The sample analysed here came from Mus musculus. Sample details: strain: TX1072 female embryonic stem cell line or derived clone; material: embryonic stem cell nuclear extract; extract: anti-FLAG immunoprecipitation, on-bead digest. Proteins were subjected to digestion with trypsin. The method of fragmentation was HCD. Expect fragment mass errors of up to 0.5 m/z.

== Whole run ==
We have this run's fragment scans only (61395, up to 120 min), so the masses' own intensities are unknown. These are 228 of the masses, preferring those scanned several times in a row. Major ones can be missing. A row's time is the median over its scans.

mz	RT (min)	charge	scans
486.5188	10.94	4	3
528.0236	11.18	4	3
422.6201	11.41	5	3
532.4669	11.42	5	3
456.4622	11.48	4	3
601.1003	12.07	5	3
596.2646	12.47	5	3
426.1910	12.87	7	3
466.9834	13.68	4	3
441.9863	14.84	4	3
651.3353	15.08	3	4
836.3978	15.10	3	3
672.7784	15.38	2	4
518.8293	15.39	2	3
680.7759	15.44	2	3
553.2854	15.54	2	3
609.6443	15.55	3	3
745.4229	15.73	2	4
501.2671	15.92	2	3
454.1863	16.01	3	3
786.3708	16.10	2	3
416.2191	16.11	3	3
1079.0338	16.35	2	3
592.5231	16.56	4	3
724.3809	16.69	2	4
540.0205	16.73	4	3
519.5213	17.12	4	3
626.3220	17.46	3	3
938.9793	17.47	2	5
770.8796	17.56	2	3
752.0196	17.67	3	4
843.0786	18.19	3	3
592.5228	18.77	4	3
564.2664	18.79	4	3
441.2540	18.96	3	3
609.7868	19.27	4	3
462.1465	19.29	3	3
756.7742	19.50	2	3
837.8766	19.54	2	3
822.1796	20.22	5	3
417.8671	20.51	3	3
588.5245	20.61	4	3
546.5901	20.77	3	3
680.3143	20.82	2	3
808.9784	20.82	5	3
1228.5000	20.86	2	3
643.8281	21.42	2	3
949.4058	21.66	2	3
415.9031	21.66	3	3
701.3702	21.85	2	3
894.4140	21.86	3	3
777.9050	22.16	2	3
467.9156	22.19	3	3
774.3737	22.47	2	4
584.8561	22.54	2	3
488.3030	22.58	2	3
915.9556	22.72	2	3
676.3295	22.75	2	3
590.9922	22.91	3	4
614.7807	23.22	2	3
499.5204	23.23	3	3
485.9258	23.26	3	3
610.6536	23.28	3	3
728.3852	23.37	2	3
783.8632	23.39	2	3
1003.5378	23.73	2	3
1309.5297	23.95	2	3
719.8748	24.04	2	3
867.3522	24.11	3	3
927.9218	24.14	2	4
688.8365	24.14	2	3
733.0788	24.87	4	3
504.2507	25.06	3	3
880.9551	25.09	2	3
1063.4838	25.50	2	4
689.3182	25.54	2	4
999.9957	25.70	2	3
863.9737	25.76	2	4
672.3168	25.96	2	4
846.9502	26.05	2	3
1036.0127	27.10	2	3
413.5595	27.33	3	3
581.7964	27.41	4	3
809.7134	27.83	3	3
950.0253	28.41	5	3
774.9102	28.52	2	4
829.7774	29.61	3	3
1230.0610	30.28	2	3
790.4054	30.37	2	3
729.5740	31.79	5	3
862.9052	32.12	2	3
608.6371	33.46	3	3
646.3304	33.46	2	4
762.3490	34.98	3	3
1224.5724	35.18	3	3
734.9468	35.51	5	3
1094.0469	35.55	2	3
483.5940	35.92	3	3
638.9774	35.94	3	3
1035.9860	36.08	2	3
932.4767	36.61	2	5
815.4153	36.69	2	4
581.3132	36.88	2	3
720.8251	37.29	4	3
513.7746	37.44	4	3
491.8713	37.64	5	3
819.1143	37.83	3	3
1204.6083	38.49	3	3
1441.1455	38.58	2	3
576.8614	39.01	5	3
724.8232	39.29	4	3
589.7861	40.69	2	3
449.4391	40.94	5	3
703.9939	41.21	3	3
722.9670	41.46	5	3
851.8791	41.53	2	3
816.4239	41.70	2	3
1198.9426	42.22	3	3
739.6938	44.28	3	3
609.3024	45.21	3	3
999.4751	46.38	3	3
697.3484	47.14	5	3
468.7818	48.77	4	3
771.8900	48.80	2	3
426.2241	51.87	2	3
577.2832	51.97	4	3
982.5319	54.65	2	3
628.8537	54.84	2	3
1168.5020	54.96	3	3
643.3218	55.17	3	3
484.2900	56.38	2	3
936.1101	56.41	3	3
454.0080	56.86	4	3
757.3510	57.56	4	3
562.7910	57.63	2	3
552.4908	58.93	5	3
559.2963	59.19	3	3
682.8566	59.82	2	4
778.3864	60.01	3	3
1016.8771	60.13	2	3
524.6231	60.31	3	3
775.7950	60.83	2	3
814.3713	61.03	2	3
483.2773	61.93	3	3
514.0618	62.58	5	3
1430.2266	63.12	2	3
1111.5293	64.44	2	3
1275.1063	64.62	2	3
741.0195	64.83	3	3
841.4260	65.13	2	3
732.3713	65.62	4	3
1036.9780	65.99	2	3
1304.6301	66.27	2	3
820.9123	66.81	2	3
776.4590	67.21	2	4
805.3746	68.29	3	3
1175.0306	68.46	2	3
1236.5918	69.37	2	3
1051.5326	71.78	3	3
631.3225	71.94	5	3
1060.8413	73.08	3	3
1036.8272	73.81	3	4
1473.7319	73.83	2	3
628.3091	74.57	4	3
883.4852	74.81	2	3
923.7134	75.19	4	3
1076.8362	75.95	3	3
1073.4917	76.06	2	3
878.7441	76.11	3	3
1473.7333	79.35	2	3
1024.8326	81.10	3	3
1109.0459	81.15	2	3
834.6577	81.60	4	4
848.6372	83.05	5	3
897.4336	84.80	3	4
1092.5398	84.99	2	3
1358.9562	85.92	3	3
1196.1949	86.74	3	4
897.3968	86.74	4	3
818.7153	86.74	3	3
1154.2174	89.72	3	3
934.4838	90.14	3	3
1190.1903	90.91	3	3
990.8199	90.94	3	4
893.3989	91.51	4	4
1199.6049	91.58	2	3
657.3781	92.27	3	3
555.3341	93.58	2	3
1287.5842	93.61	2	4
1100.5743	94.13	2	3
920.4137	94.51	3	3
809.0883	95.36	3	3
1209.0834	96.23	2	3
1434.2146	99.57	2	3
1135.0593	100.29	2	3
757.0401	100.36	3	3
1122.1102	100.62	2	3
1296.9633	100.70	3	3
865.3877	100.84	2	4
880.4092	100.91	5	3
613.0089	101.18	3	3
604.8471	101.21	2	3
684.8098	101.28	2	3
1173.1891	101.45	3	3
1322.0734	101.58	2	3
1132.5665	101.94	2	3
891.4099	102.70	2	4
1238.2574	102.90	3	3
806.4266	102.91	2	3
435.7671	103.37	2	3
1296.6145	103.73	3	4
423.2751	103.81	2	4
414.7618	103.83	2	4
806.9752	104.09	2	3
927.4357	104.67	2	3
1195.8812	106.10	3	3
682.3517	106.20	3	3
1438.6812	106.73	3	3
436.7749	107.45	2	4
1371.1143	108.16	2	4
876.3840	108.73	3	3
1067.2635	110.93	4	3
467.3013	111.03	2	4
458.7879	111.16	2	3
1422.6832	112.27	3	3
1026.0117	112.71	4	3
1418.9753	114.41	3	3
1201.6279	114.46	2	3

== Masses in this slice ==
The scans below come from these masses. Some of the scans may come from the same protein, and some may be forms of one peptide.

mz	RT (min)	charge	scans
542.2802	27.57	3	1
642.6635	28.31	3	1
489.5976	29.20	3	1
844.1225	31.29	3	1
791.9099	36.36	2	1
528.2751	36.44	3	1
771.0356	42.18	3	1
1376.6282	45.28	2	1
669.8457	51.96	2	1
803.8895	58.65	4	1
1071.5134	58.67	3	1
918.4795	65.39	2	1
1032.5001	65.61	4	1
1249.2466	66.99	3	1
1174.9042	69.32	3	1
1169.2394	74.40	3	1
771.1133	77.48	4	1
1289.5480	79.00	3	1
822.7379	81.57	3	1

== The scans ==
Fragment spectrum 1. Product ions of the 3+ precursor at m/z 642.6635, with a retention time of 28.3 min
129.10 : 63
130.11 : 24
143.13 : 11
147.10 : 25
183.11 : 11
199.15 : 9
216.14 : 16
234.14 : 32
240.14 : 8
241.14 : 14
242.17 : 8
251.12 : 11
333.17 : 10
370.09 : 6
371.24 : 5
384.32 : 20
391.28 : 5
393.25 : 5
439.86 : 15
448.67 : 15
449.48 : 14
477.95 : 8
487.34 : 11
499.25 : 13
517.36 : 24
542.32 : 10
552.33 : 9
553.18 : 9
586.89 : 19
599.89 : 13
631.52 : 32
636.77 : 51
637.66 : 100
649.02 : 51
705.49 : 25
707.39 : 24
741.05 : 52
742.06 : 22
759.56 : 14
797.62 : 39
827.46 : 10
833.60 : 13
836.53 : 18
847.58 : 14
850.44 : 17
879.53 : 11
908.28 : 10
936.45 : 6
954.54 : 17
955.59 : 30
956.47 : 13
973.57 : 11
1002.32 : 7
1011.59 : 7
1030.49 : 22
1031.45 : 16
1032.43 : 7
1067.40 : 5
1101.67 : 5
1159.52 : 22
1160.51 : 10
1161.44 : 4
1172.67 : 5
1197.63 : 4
Best match: EMQRQELDEHIAIVSK
Reliability: very strong
Protein: Probable helicase senataxin (Setx, A2AKX3)
Interpreted peaks: 129.10 y1-H2O, 741.05 b12++, 649.02 b10++, 636.77 prec-H2O+++, 797.62 b13++, 234.14 y2, 705.49 b11++, 147.10 y1, 517.36 y5, 1159.52 b9, 1030.49 b8, 384.32 y7++, 216.14 y2-H2O, 1031.45 b8 isotope, 439.86 y8-H2O++, 448.67 y8++, 599.89 y15+++, 499.25 y5-H2O, 833.60 y14++, 879.53 y8-NH3, 333.17 y3, 1160.51 b9 isotope, 1011.59 y9

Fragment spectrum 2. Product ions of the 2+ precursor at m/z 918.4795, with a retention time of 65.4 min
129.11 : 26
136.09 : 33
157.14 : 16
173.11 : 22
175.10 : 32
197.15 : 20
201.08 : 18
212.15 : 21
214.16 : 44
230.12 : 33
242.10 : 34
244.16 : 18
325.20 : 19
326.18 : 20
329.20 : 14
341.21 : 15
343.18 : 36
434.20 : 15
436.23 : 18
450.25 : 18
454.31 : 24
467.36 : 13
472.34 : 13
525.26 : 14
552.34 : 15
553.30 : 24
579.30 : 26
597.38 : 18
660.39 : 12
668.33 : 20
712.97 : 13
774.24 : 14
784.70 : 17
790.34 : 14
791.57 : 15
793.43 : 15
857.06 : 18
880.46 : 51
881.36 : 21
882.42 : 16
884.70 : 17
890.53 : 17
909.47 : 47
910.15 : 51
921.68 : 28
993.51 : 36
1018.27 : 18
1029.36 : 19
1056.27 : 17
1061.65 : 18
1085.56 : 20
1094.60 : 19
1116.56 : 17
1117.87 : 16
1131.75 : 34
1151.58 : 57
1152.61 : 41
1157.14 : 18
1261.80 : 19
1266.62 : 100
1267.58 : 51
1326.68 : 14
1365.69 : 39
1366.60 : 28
Best match: QLTQVDGTLSTIEFQR
Reliability: very strong
Protein: Charged multivesicular body protein 4c (Chmp4c, Q9D7F7)
Interpreted peaks: 1266.62 y11, 1151.58 y10, 1267.58 y11 isotope, 880.46 y7, 909.47 prec-H2O++, 214.16 a2, 1152.61 y10 isotope, 1365.69 y12, 343.18 b3, 993.51 y8, 242.10 b2, 175.10 y1, 1366.60 y12 isotope, 579.30 y4, 454.31 b4-NH3, 553.30 b5-NH3, 881.36 y7 isotope, 668.33 b6-NH3, 326.18 b3-NH3, 325.20 b3-H2O, 1094.60 y9, 450.25 y3, 1116.56 a11, 157.14 y1-H2O, 793.43 y6, 552.34 b5-H2O

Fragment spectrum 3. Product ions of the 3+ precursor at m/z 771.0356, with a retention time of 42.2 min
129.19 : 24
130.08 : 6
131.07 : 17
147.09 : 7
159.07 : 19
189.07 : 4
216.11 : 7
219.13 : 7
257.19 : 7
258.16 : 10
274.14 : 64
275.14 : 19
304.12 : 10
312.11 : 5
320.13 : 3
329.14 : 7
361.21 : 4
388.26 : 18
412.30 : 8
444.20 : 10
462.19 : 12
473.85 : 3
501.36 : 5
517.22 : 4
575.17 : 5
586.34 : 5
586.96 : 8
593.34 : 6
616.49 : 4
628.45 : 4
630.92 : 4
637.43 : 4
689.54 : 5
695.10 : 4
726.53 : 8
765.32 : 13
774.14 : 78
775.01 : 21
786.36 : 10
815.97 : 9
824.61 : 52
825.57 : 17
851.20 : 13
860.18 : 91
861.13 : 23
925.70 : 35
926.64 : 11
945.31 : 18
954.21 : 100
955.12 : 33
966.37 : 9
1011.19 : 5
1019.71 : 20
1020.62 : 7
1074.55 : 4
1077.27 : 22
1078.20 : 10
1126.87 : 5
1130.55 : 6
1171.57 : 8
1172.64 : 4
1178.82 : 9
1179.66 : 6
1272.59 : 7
Best match: SADMGMATPSSSVERDSTILQK
Reliability: very strong
Protein: Probable helicase senataxin (Setx, A2AKX3)
Interpreted peaks: 954.21 y18++, 860.18 y16++, 774.14 y14++, 274.14 b3, 824.61 y15++, 925.70 y17++, 1077.27 y20++, 1019.71 y19++, 159.07 b2, 275.14 y2, 388.26 y3, 131.07 a2, 765.32 b8, 851.20 y16-H2O++, 462.19 b5, 786.36 y7-H2O, 258.16 y2-NH3, 444.20 b5-H2O, 1171.57 y10-NH3, 147.09 y1, 257.19 y2-H2O, 593.34 b6, 689.54 y6, 501.36 y4, 575.17 b6-H2O, 1172.64 y10-NH3 isotope

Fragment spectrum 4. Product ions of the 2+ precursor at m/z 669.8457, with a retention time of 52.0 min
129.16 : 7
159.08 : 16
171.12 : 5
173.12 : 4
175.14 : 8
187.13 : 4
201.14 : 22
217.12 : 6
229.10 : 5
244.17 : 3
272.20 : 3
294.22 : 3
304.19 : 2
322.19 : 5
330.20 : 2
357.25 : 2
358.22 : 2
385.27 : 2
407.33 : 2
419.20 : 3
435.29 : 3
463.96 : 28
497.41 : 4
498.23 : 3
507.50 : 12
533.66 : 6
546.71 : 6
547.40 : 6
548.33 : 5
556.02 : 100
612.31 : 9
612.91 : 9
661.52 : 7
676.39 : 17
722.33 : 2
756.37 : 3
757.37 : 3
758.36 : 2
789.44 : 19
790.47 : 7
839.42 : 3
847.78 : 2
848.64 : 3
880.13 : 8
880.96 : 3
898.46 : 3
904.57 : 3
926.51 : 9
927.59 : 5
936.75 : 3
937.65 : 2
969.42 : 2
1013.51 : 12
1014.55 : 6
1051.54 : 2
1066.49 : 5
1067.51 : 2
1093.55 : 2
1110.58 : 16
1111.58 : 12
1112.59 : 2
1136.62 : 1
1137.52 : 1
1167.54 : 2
Best match: DLPSHIQEMLR
Reliability: very strong
Protein: Probable helicase senataxin (Setx, A2AKX3)
Interpreted peaks: 556.02 y9++, 463.96 y7++, 201.14 a2, 789.44 y6, 676.39 y5, 1110.58 y9, 507.50 y8++, 1013.51 y8, 1111.58 y9 isotope, 926.51 y7, 612.31 y10++, 175.14 y1, 790.47 y6 isotope, 1014.55 y8 isotope, 229.10 b2, 927.59 y7 isotope, 548.33 y4, 419.20 y3, 385.27 a4, 1051.54 b9, 1093.55 y9-NH3

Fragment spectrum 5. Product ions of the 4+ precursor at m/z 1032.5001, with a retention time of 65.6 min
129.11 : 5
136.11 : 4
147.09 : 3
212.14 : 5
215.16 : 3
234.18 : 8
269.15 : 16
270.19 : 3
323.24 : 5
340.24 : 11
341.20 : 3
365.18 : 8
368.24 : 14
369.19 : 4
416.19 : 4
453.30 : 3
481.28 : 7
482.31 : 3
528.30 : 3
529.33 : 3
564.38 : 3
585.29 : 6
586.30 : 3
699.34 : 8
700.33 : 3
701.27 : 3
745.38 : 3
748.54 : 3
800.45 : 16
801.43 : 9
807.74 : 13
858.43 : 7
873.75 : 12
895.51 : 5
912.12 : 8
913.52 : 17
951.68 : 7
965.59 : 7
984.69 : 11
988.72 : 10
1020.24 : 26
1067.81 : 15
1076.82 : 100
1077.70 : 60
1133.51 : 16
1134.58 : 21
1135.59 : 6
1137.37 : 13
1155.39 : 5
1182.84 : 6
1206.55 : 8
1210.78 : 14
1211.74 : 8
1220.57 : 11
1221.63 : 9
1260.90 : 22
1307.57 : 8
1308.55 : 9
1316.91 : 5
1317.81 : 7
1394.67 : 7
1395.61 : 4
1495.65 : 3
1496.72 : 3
Best match: SYENKSGETQAVDKTDTIAIPNGVITSSSGYITNGYMSK
Reliability: very strong
Protein: FMR1-interacting protein NUFIP2 (Nufip2, Q5F2E7)
Interpreted peaks: 1076.82 b20++, 1020.24 b19++, 1134.58 y33-H2O+++ or y33-NH3+++, 913.52 y8, 800.45 y7, 1133.51 y10, 1067.81 b20-H2O++, 1210.78 b23++, 807.74 b23+++, 1137.37 y22++, 984.69 b18++, 1220.57 y11, 988.72 y19++, 1221.63 y11 isotope, 801.43 y7 isotope, 699.34 y6, 1307.57 y12, 365.18 y3, 234.18 y2, 1394.67 y13, 585.29 y5, 1316.91 b25++, 129.11 y1-H2O, 1395.61 y13 isotope, 136.11 immonium Y, 700.33 y6 isotope, 586.30 y5 isotope, 147.09 y1, 1496.72 y14 isotope, 528.30 y4, 1495.65 y14

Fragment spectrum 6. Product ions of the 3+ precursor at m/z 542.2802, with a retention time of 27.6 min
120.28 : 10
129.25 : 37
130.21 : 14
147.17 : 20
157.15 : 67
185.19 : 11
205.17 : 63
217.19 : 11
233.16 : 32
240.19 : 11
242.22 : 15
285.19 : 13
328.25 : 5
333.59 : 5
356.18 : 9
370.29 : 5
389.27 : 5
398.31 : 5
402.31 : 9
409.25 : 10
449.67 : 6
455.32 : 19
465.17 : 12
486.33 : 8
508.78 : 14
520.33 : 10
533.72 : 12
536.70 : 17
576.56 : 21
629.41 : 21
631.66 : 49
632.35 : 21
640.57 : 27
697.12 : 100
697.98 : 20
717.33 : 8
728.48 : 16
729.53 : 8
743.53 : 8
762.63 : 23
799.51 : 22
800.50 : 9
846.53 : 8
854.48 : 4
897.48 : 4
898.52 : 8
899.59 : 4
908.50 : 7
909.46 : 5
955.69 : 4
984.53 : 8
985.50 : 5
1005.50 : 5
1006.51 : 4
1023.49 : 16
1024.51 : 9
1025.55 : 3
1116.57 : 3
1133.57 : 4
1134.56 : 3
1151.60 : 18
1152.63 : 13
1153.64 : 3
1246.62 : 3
Best match: TMIQKDLEKEFDK
Reliability: very strong
Protein: Probable helicase senataxin (Setx, A2AKX3)
Interpreted peaks: 697.12 y11++, 205.17 a2, 129.25 y1-H2O, 233.16 b2, 640.57 y10++, 762.63 y12++, 576.56 y9++, 147.17 y1, 1151.60 y9, 536.70 prec-H2O+++, 1023.49 y8, 508.78 y12+++, 1152.63 y9 isotope, 465.17 y11+++, 520.33 y4-H2O, 120.28 immonium F, 409.25 y3, 1024.51 y8 isotope, 717.33 b6, 908.50 y7, 1005.50 y8-H2O, 389.27 y6-H2O++, 398.31 y6++, 328.25 b3-H2O, 909.46 y7 isotope, 1133.57 y9-H2O, 1134.56 y9-H2O isotope

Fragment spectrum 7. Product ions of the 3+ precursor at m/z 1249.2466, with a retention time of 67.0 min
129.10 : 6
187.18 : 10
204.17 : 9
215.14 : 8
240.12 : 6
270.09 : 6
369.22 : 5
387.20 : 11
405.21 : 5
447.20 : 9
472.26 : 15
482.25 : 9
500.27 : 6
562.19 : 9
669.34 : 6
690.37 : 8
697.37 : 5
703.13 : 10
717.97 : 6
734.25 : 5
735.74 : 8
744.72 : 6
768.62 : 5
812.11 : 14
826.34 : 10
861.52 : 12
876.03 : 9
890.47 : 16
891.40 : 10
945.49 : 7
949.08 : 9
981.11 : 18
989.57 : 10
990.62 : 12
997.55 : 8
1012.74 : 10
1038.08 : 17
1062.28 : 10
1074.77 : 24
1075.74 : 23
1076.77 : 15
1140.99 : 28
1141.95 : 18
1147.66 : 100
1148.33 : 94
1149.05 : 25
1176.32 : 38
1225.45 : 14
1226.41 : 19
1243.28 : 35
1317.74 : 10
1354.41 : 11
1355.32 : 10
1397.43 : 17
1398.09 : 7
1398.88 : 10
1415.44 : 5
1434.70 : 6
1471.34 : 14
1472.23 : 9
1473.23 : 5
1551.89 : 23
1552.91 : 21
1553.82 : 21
Best match: GVIMSAHSLTDSSSDFMEQVSTSNEDVSLKDGSVGK selected as M+1
Reliability: strong
Protein: Probable helicase senataxin (Setx, A2AKX3)
Interpreted peaks: 1148.33 b33+++, 1243.28 prec-H2O+++, 981.11 y19-H2O++, 890.47 y9, 812.11 y16++, 861.52 y17++, 1012.74 b19++, 1062.28 b20++, 989.57 y10, 187.18 y2-NH3, 891.40 y9 isotope, 447.20 y5, 204.17 y2, 562.19 y6, 690.37 y7, 997.55 b10, 717.97 y14++, 270.09 b3, 744.72 b15++, 1434.70 y14, 768.62 y15++

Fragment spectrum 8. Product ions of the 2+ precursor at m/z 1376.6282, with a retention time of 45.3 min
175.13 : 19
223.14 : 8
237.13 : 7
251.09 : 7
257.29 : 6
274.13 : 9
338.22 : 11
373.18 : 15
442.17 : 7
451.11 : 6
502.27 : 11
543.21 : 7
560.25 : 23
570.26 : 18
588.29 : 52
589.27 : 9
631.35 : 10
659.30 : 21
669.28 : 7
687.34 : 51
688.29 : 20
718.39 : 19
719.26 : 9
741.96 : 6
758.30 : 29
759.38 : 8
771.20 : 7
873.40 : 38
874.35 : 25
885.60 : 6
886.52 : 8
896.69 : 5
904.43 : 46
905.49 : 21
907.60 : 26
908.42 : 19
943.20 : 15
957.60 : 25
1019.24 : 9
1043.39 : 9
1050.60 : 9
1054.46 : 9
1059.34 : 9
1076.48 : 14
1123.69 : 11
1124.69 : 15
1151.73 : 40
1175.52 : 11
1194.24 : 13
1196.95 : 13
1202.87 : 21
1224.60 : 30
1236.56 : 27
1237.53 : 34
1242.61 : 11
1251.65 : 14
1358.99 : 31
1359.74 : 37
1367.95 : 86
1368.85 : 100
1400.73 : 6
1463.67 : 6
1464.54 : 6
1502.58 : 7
Best match: SYVTHVADSTNNNLGCGDSVSEEVVR
Reliability: very strong
Protein: Probable helicase senataxin (Setx, A2AKX3)
Interpreted peaks: 1367.95 prec-H2O++, 588.29 b5, 687.34 b6, 904.43 y8, 1151.73 y22++, 873.40 b8, 758.30 b7, 1236.56 y12, 874.35 b8 isotope, 560.25 a5, 905.49 y8 isotope, 659.30 a6, 688.29 b6 isotope, 718.39 y6, 175.13 y1, 570.26 b5-H2O, 373.18 y3, 1076.48 y10, 1251.65 y24++, 502.27 y4, 1175.52 b11, 1242.61 y24-H2O++, 631.35 y5, 274.13 y2, 719.26 y6 isotope, 1043.39 b10-H2O, 589.27 b5 isotope, 759.38 b7 isotope, 886.52 y8-H2O, 223.14 a2, 669.28 b6-H2O, 251.09 b2, 1463.67 y14, 451.11 b4, 1464.54 y14 isotope, 257.29 y2-NH3

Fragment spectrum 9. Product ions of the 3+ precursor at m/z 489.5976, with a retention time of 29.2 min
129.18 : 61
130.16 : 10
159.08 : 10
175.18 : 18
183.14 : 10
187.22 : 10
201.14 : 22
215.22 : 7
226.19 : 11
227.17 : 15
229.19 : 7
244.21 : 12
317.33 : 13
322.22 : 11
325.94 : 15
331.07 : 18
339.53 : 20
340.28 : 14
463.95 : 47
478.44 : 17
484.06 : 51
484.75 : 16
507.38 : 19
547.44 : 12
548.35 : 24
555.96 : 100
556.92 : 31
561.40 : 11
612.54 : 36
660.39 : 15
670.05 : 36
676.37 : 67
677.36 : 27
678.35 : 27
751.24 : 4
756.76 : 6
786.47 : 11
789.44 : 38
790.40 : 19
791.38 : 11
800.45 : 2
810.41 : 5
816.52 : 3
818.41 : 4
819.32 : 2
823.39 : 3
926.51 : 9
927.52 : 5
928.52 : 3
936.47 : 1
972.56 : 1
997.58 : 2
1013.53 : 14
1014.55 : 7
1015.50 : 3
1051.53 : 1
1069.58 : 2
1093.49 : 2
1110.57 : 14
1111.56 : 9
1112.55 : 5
Against scan 4, the neutral mass is about 128.09 Da heavier. Recurring here: that scan's y6, y7, y7++, y8, y8++, y9, y9++ and y10++.
Best match: KDLPSHIQEMLR
Reliability: very strong
Protein: Probable helicase senataxin (Setx, A2AKX3)
Interpreted peaks: 555.96 y9++, 676.37 y5, 463.95 y7++, 789.44 y6, 670.05 y11++, 612.54 y10++, 677.36 y5 isotope, 548.35 y4, 339.53 b6++, 790.40 y6 isotope, 507.38 y8++, 175.18 y1, 660.39 b6-H2O, 227.17 b2-NH3 or b6+++, 1110.57 y9, 1013.53 y8, 244.21 b2, 226.19 b2-H2O, 926.51 y7, 1111.56 y9 isotope, 1014.55 y8 isotope, 927.52 y7 isotope

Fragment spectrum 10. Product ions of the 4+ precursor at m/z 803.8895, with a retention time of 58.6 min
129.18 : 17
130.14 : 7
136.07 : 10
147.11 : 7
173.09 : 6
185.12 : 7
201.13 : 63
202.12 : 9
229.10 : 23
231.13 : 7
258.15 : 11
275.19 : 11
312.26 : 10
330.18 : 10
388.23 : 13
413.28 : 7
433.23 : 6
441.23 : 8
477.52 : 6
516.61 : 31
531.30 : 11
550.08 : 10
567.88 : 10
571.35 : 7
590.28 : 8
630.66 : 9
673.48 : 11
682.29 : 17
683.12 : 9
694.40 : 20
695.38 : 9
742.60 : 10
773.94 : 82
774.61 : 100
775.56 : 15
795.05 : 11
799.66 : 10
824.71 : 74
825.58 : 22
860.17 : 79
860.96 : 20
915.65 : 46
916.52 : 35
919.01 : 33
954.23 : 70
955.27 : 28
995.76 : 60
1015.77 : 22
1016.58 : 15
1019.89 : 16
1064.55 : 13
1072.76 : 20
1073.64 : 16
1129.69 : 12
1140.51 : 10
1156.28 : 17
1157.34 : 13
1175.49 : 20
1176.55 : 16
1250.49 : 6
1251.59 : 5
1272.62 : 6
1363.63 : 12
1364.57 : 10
Relative to scan 3, this peptide measures about 901.44 Da heavier. The peaks in common include scan 3's y1, y2, y3, y14++, y15++, y16++, y18++ and y19++. Shifted by that mass: that scan's b3 to 1175.49 (b11 here), b5 to 1363.63 (b13 here).
Best match: DLTESDLKSADMGMATPSSSVERDSTILQK
Reliability: strong
Protein: Probable helicase senataxin (Setx, A2AKX3)
Interpreted peaks: 773.94 y14++, 860.17 y16++, 824.71 y15++, 954.23 y18++, 201.13 a2, 995.76 y28+++, 919.01 y26+++, 229.10 b2, 1175.49 b11, 1156.28 y22++, 682.29 b13++ or y12++, 1019.89 y19++, 1176.55 b11 isotope, 388.23 y3, 1363.63 b13, 275.19 y2, 258.15 y2-NH3, 799.66 prec-H2O++++, 330.18 b3, 550.08 y15+++, 312.26 b3-H2O, 1364.57 b13 isotope, 441.23 b4-H2O, 147.11 y1

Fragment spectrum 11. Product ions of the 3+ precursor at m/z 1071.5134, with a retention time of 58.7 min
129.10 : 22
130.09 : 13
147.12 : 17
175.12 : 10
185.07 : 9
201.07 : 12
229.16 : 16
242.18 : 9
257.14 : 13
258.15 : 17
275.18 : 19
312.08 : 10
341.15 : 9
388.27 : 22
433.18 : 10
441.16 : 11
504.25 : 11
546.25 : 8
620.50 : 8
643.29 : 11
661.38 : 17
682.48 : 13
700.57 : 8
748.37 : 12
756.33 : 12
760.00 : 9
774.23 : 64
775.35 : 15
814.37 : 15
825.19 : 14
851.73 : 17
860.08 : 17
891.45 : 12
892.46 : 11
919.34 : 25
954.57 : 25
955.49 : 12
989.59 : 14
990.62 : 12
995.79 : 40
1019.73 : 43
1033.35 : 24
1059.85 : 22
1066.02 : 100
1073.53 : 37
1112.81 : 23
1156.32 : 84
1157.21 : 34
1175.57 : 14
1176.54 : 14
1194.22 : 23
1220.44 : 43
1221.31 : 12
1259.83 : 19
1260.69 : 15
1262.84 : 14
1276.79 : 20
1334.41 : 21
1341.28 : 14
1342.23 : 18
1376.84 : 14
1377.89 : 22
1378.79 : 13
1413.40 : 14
The same neutral mass as scan 10, in a different charge state and at about the same time. Recurring here: scan 10's b11, y1, y2, y3, y16++, y19++, y22++ and y28+++.
Best match: DLTESDLKSADMGMATPSSSVERDSTILQK
Reliability: strong
Protein: Probable helicase senataxin (Setx, A2AKX3)
Interpreted peaks: 1156.32 y22++, 774.23 b7 or y14++, 1019.73 y19++, 1220.44 y23++, 995.79 y28+++, 1033.35 y29+++, 1112.81 y21++, 129.10 y1-H2O, 388.27 y3, 1377.89 y26++, 1334.41 y25++, 1276.79 y24++, 275.18 y2, 860.08 y16++, 661.38 b6, 851.73 y24+++ or y16-NH3++, 258.15 y2-NH3, 147.12 y1, 229.16 b2, 1413.40 b27++, 989.59 b9, 1262.84 b24++, 1175.57 b11, 257.14 y2-H2O, 682.48 b13++, 201.07 a2, 756.33 b7-H2O, 643.29 b6-H2O, 441.16 b4-H2O, 312.08 b3-H2O, 546.25 b5

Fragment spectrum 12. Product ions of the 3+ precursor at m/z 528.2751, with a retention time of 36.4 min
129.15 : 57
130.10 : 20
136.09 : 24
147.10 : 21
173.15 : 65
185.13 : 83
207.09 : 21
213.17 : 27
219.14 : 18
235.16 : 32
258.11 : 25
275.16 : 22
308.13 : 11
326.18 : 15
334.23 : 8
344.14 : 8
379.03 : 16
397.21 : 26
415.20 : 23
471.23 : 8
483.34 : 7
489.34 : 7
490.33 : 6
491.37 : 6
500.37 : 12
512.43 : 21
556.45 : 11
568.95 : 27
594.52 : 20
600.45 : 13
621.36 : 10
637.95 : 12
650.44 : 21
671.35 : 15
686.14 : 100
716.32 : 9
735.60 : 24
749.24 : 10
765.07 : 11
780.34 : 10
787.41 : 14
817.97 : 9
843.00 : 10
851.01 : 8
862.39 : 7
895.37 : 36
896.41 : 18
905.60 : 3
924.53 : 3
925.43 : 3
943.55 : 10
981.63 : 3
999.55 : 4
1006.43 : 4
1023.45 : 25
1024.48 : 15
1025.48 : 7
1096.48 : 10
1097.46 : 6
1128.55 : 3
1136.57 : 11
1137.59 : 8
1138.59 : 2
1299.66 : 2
Best match: IVAYLKDFNEDQK
Reliability: very strong
Protein: Probable helicase senataxin (Setx, A2AKX3)
Interpreted peaks: 686.14 y11++, 185.13 a2, 129.15 y1-H2O, 895.37 y7, 568.95 y9++, 213.17 b2, 258.11 y2-NH3, 1023.45 y8, 735.60 y12++, 136.09 immonium Y, 275.16 y2, 650.44 y10++, 147.10 y1, 512.43 y8++, 896.41 y7 isotope, 1024.48 y8 isotope, 671.35 b6-NH3, 1136.57 y9, 780.34 y6, 1137.59 y9 isotope, 1006.43 y8-NH3, 1299.66 y10

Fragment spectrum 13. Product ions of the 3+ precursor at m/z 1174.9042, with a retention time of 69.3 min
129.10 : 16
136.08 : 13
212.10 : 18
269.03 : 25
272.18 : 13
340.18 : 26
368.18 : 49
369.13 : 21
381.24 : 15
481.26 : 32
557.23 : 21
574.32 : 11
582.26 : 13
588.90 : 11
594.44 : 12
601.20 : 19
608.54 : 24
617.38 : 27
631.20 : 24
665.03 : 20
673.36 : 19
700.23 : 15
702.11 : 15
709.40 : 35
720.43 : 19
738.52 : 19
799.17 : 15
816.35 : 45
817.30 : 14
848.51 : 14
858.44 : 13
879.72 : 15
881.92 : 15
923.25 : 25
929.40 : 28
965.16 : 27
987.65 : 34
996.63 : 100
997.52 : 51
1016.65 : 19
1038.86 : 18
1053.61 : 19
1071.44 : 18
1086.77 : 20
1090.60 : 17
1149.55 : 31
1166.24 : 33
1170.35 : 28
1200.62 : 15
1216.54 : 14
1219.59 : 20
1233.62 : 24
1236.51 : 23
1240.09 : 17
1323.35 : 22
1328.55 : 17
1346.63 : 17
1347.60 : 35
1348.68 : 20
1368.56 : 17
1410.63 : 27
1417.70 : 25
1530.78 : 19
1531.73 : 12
Best match: SGETQAVDKTDTIAIPNGVITSSSGYITNGYM[+15.9949]SK selected as M+1
Reliability: moderate
Runners-up: SGETQAVDKTDTIAIPN[+0.9840]GVITSSSGYITNGYM[+15.9949]SK (very weak)
Either deamidation, or the instrument picked a heavier isotope.
Protein: FMR1-interacting protein NUFIP2 (Nufip2, Q5F2E7)
Interpreted peaks (first sequence): 996.63 y19++, 816.35 y7, 709.40 b14++, 987.65 y19-H2O++, 1149.55 y10, 929.40 y8, 1410.63 y13, 617.38 b12++, 1417.70 b14, 1233.62 b12, 1236.51 y11, 557.23 b6-NH3, 1219.59 y11-NH3, 1530.78 b15, 601.20 y5, 673.36 b7, 1328.55 b13-H2O, 1346.63 b13, 129.10 y1-H2O, 881.92 y17-H2O++, 381.24 y3, 1216.54 b12-NH3, 817.30 y7 isotope, 136.08 immonium Y, 1531.73 b15 isotope, 574.32 b6

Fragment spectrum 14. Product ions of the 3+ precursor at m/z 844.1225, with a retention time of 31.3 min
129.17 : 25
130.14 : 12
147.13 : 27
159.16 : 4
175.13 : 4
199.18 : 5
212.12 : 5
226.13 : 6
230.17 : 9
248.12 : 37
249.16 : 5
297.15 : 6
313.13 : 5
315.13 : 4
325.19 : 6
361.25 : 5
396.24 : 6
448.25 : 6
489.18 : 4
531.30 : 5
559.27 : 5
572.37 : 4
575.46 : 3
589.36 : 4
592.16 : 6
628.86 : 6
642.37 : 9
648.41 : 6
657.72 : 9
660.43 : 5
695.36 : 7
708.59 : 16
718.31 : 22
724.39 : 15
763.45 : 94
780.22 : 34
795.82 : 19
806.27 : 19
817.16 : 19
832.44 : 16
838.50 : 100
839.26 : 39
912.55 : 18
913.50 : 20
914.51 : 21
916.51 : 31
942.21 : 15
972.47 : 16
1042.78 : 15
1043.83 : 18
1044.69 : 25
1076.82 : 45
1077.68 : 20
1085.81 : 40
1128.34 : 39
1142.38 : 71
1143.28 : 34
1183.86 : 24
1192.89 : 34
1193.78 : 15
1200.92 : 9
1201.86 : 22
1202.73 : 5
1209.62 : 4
Best match: KDTVQREDSLSRPQLESLSITK
Reliability: strong
Protein: Probable helicase senataxin (Setx, A2AKX3)
Interpreted peaks: 838.50 prec-H2O+++, 763.45 y20+++, 1142.38 b20++, 1076.82 b19-H2O++, 1085.81 b19++, 248.12 y2, 1192.89 b21++, 780.22 y14++, 147.13 y1, 129.17 y1-H2O, 1183.86 b21-H2O++, 1201.86 y21++, 1043.83 y18++, 972.47 b8, 708.59 b12++, 942.21 b16++, 724.39 b19+++, 230.17 y2-H2O, 657.72 b17+++, 226.13 b2-H2O, 448.25 y4, 648.41 y6, 361.25 y3, 572.37 b5

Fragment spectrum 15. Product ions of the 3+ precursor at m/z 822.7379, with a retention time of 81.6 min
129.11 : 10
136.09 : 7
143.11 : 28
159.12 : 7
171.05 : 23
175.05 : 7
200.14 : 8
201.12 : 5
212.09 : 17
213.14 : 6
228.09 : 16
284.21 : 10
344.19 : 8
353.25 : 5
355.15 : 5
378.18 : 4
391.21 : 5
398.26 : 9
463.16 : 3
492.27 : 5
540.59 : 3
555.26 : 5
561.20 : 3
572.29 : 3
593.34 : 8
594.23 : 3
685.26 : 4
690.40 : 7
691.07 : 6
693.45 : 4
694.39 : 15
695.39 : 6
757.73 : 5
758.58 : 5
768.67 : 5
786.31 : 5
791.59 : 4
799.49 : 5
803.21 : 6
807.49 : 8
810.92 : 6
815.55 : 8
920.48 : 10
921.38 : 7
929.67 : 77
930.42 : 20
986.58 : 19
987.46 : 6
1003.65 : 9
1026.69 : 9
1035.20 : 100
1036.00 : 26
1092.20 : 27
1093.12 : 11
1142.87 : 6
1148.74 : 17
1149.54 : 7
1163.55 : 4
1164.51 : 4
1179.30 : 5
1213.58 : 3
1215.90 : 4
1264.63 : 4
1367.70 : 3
Best match: AVLNPNPMDFCTKDLLTTTSER
Reliability: very strong
Protein: Probable helicase senataxin (Setx, A2AKX3)
Interpreted peaks: 1035.20 y18++, 929.67 y16++, 143.11 a2, 1092.20 y19++, 171.05 b2, 986.58 y17++, 1148.74 y20++, 694.39 y6, 284.21 b3, 920.48 y8, 398.26 b4, 807.49 y7, 593.34 y5, 815.55 y14++, 175.05 y1, 695.39 y6 isotope, 492.27 y4, 391.21 y3, 1264.63 y11, 1163.55 y10, 1367.70 y12, 594.23 y5 isotope

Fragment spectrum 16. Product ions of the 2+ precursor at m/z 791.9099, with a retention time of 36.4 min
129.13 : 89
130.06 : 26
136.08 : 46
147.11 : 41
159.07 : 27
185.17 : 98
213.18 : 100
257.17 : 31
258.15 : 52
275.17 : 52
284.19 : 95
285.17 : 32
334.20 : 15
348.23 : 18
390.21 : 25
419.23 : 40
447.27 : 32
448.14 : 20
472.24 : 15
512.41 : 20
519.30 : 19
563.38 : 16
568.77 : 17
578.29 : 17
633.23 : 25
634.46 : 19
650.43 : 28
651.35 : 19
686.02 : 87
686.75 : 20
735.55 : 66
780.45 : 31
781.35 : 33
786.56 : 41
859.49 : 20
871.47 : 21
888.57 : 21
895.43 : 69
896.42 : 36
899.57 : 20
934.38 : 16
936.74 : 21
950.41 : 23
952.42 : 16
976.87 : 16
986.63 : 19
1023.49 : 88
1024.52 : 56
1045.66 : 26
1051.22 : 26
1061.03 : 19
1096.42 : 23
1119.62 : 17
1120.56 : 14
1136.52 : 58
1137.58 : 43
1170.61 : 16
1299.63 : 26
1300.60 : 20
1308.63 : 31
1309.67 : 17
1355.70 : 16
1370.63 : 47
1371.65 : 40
Same neutral mass as scan 12, in a different charge state and at about the same time. Recurring here: that scan's y8, y8++, y9, y9++, y10, y10++, y11++ and y12++.
Best match: IVAYLKDFNEDQK
Reliability: very strong
Protein: Probable helicase senataxin (Setx, A2AKX3)
Interpreted peaks: 213.18 b2, 185.17 a2, 284.19 b3, 129.13 y1-H2O, 1023.49 y8, 686.02 y11++, 895.43 y7, 735.55 y12++, 1136.52 y9, 1024.52 y8 isotope, 275.17 y2, 258.15 y2-NH3, 1370.63 y11, 136.08 immonium Y, 1137.58 y9 isotope, 147.11 y1, 1371.65 y11 isotope, 419.23 a4, 896.42 y7 isotope, 447.27 b4, 1308.63 b11, 257.17 y2-H2O, 780.45 y6, 650.43 y10++, 1299.63 y10, 390.21 y3, 633.23 y5, 950.41 b8, 1300.60 y10 isotope, 512.41 y8++, 519.30 y4, 1119.62 y9-NH3, 1309.67 b11 isotope, 568.77 y9++, 1120.56 y9-NH3 isotope

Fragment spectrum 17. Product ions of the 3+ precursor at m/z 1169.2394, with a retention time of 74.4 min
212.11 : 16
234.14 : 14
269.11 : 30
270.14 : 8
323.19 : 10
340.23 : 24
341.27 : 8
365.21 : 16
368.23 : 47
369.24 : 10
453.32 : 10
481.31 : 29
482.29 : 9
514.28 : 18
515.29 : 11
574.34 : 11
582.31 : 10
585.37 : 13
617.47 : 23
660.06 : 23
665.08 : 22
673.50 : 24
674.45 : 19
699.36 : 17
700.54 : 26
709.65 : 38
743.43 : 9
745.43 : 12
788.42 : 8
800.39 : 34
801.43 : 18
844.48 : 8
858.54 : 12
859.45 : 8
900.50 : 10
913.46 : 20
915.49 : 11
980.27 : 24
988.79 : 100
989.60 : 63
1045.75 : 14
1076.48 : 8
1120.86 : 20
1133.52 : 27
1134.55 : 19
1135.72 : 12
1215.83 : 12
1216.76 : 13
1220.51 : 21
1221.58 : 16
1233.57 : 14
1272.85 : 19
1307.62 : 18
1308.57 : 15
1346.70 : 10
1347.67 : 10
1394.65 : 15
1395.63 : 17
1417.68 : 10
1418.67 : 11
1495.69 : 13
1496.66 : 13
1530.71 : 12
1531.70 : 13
Relative to scan 5, the neutral mass is about 621.27 Da lighter. Recurring here: that scan's y7, y8, y10, y11, y12, y13, y14 and y19++. Moved by the same mass, divided by the ion's charge: that scan's b19++ to 709.65 (b14++ here).
Best match: SGETQAVDKTDTIAIPNGVITSSSGYITNGYMSK
Reliability: very strong
Protein: FMR1-interacting protein NUFIP2 (Nufip2, Q5F2E7)
Interpreted peaks: 988.79 y19++, 709.65 b14++, 800.39 y7, 1133.52 y10, 617.47 b12++, 1220.51 y11, 913.46 y8, 1134.55 y10 isotope, 801.43 y7 isotope, 1307.62 y12, 699.36 y6, 1221.58 y11 isotope, 365.21 y3, 1394.65 y13, 1308.57 y12 isotope, 234.14 y2, 1233.57 b12, 585.37 y5, 1531.70 b15 isotope, 1495.69 y14, 1496.66 y14 isotope, 1215.83 b25++, 1530.71 b15, 574.34 b6, 1417.68 b14, 1346.70 b13, 1076.48 y9, 788.42 b8

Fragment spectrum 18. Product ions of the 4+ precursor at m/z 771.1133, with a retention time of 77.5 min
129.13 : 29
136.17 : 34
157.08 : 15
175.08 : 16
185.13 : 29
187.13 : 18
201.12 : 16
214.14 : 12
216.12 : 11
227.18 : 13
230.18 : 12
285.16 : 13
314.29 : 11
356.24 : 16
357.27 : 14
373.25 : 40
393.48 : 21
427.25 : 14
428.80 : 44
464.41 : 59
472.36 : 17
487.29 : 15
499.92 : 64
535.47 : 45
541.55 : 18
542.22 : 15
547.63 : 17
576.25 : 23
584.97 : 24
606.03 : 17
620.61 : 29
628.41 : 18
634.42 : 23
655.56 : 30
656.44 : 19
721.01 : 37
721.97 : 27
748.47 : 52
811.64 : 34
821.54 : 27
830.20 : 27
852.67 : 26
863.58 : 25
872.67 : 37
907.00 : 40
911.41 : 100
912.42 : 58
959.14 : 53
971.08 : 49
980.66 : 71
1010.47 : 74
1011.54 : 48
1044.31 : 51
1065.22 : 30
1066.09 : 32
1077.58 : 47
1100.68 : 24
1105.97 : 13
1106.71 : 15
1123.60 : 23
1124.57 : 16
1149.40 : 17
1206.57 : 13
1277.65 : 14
Best match: TKLEPEPHFDDMVTCSQIVYNFNPEK
Reliability: very strong
Protein: Probable helicase senataxin (Setx, A2AKX3)
Interpreted peaks: 911.41 y7, 1010.47 y8, 912.42 y7 isotope, 748.47 y6, 971.08 b17-H2O++, 1011.54 y8 isotope, 907.00 b16-H2O++, 373.25 y3, 872.67 b15++, 721.01 b12++, 136.17 immonium Y, 655.56 b11++, 129.13 y1-H2O, 863.58 b15-H2O++, 634.42 y5, 1123.60 y9, 187.13 y3++, 472.36 b4, 1124.57 y9 isotope, 356.24 y3-NH3, 487.29 y4, 285.16 b5++, 230.18 b2

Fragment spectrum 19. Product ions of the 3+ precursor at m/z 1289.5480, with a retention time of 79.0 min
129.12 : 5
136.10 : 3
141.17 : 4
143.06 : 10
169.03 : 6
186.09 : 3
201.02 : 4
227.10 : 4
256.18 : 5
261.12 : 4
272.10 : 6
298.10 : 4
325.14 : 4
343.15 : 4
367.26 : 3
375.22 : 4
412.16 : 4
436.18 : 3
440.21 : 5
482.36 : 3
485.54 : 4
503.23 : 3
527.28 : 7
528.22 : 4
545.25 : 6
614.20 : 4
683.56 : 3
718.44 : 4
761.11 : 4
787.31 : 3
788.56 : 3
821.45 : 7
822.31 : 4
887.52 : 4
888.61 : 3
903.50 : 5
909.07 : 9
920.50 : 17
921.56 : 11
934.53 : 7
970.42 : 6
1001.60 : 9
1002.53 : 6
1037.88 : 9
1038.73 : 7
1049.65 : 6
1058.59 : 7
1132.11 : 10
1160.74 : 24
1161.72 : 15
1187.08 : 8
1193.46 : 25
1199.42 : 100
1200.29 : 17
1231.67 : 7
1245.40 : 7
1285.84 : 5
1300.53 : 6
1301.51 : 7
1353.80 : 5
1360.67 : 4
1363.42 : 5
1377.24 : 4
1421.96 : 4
Best match: AAEPASSSDTDDDDNLFLTQHDPQ[+0.9840]DMDLCSQLENK
Reliability: weak
Runners-up: AAEPASSSDTDDDDNLFLTQHDPQDMDLCSQLENK selected as M+1 (very weak); AAEPASSSDTDDDDNLFLTQ[+0.9840]HDPQDMDLCSQLENK (very weak)
Either deamidation, or the instrument picked a heavier isotope.
Protein: Probable helicase senataxin (Setx, A2AKX3)
Interpreted peaks (first sequence): 1199.42 y32+++, 1193.46 y32-H2O+++, 143.06 b2, 1132.11 y19++, 934.53 y8, 821.45 y7, 527.28 b6, 1058.59 y18++, 272.10 b3, 440.21 b5, 129.12 y1-H2O, 1360.67 y23++, 887.52 y15++, 261.12 y2, 718.44 y6, 822.31 y7 isotope, 503.23 y4

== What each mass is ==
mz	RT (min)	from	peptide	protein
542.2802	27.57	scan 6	TMIQKDLEKEFDK	Setx
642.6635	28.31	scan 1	EMQRQELDEHIAIVSK	Setx
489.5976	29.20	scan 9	KDLPSHIQEMLR	Setx
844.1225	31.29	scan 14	KDTVQREDSLSRPQLESLSITK	Setx
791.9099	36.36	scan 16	IVAYLKDFNEDQK	Setx
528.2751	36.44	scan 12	IVAYLKDFNEDQK	Setx
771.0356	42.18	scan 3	SADMGMATPSSSVERDSTILQK	Setx
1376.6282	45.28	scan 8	SYVTHVADSTNNNLGCGDSVSEEVVR	Setx
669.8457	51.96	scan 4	DLPSHIQEMLR	Setx
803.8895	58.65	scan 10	DLTESDLKSADMGMATPSSSVERDSTILQK	Setx
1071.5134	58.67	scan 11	DLTESDLKSADMGMATPSSSVERDSTILQK	Setx
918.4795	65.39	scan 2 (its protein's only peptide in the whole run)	QLTQVDGTLSTIEFQR	Chmp4c (rests on one peptide)
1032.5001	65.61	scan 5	SYENKSGETQAVDKTDTIAIPNGVITSSSGYITNGYMSK	Nufip2
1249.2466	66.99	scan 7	GVIMSAHSLTDSSSDFMEQVSTSNEDVSLKDGSVGK selected as M+1	Setx
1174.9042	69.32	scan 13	SGETQAVDKTDTIAIPNGVITSSSGYITNGYM[+15.9949]SK selected as M+1 (uncertain)	Nufip2
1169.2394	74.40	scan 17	SGETQAVDKTDTIAIPNGVITSSSGYITNGYMSK	Nufip2
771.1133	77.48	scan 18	TKLEPEPHFDDMVTCSQIVYNFNPEK	Setx
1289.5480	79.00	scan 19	AAEPASSSDTDDDDNLFLTQHDPQ[+0.9840]DMDLCSQLENK (uncertain)	Setx
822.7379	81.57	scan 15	AVLNPNPMDFCTKDLLTTTSER	Setx

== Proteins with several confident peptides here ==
- Scans 1, 3, 4, 6, 7, 8, 9, 10, 11, 12, 14, 15, 16, 18 and 19: 13 peptides of Probable helicase senataxin (Setx, A2AKX3). These scans cover residues 338-363, 736-771, 1097-1122, 1181-1210, 1465-1499, 1507-1528, 1881-1915, 2047-2058, 2082-2097 and 2329-2341 of its 2646 residues.
- Scans 5, 13 and 17: 2 peptides of FMR1-interacting protein NUFIP2 (Nufip2, Q5F2E7). These scans cover residues 168-206 of its 692 residues.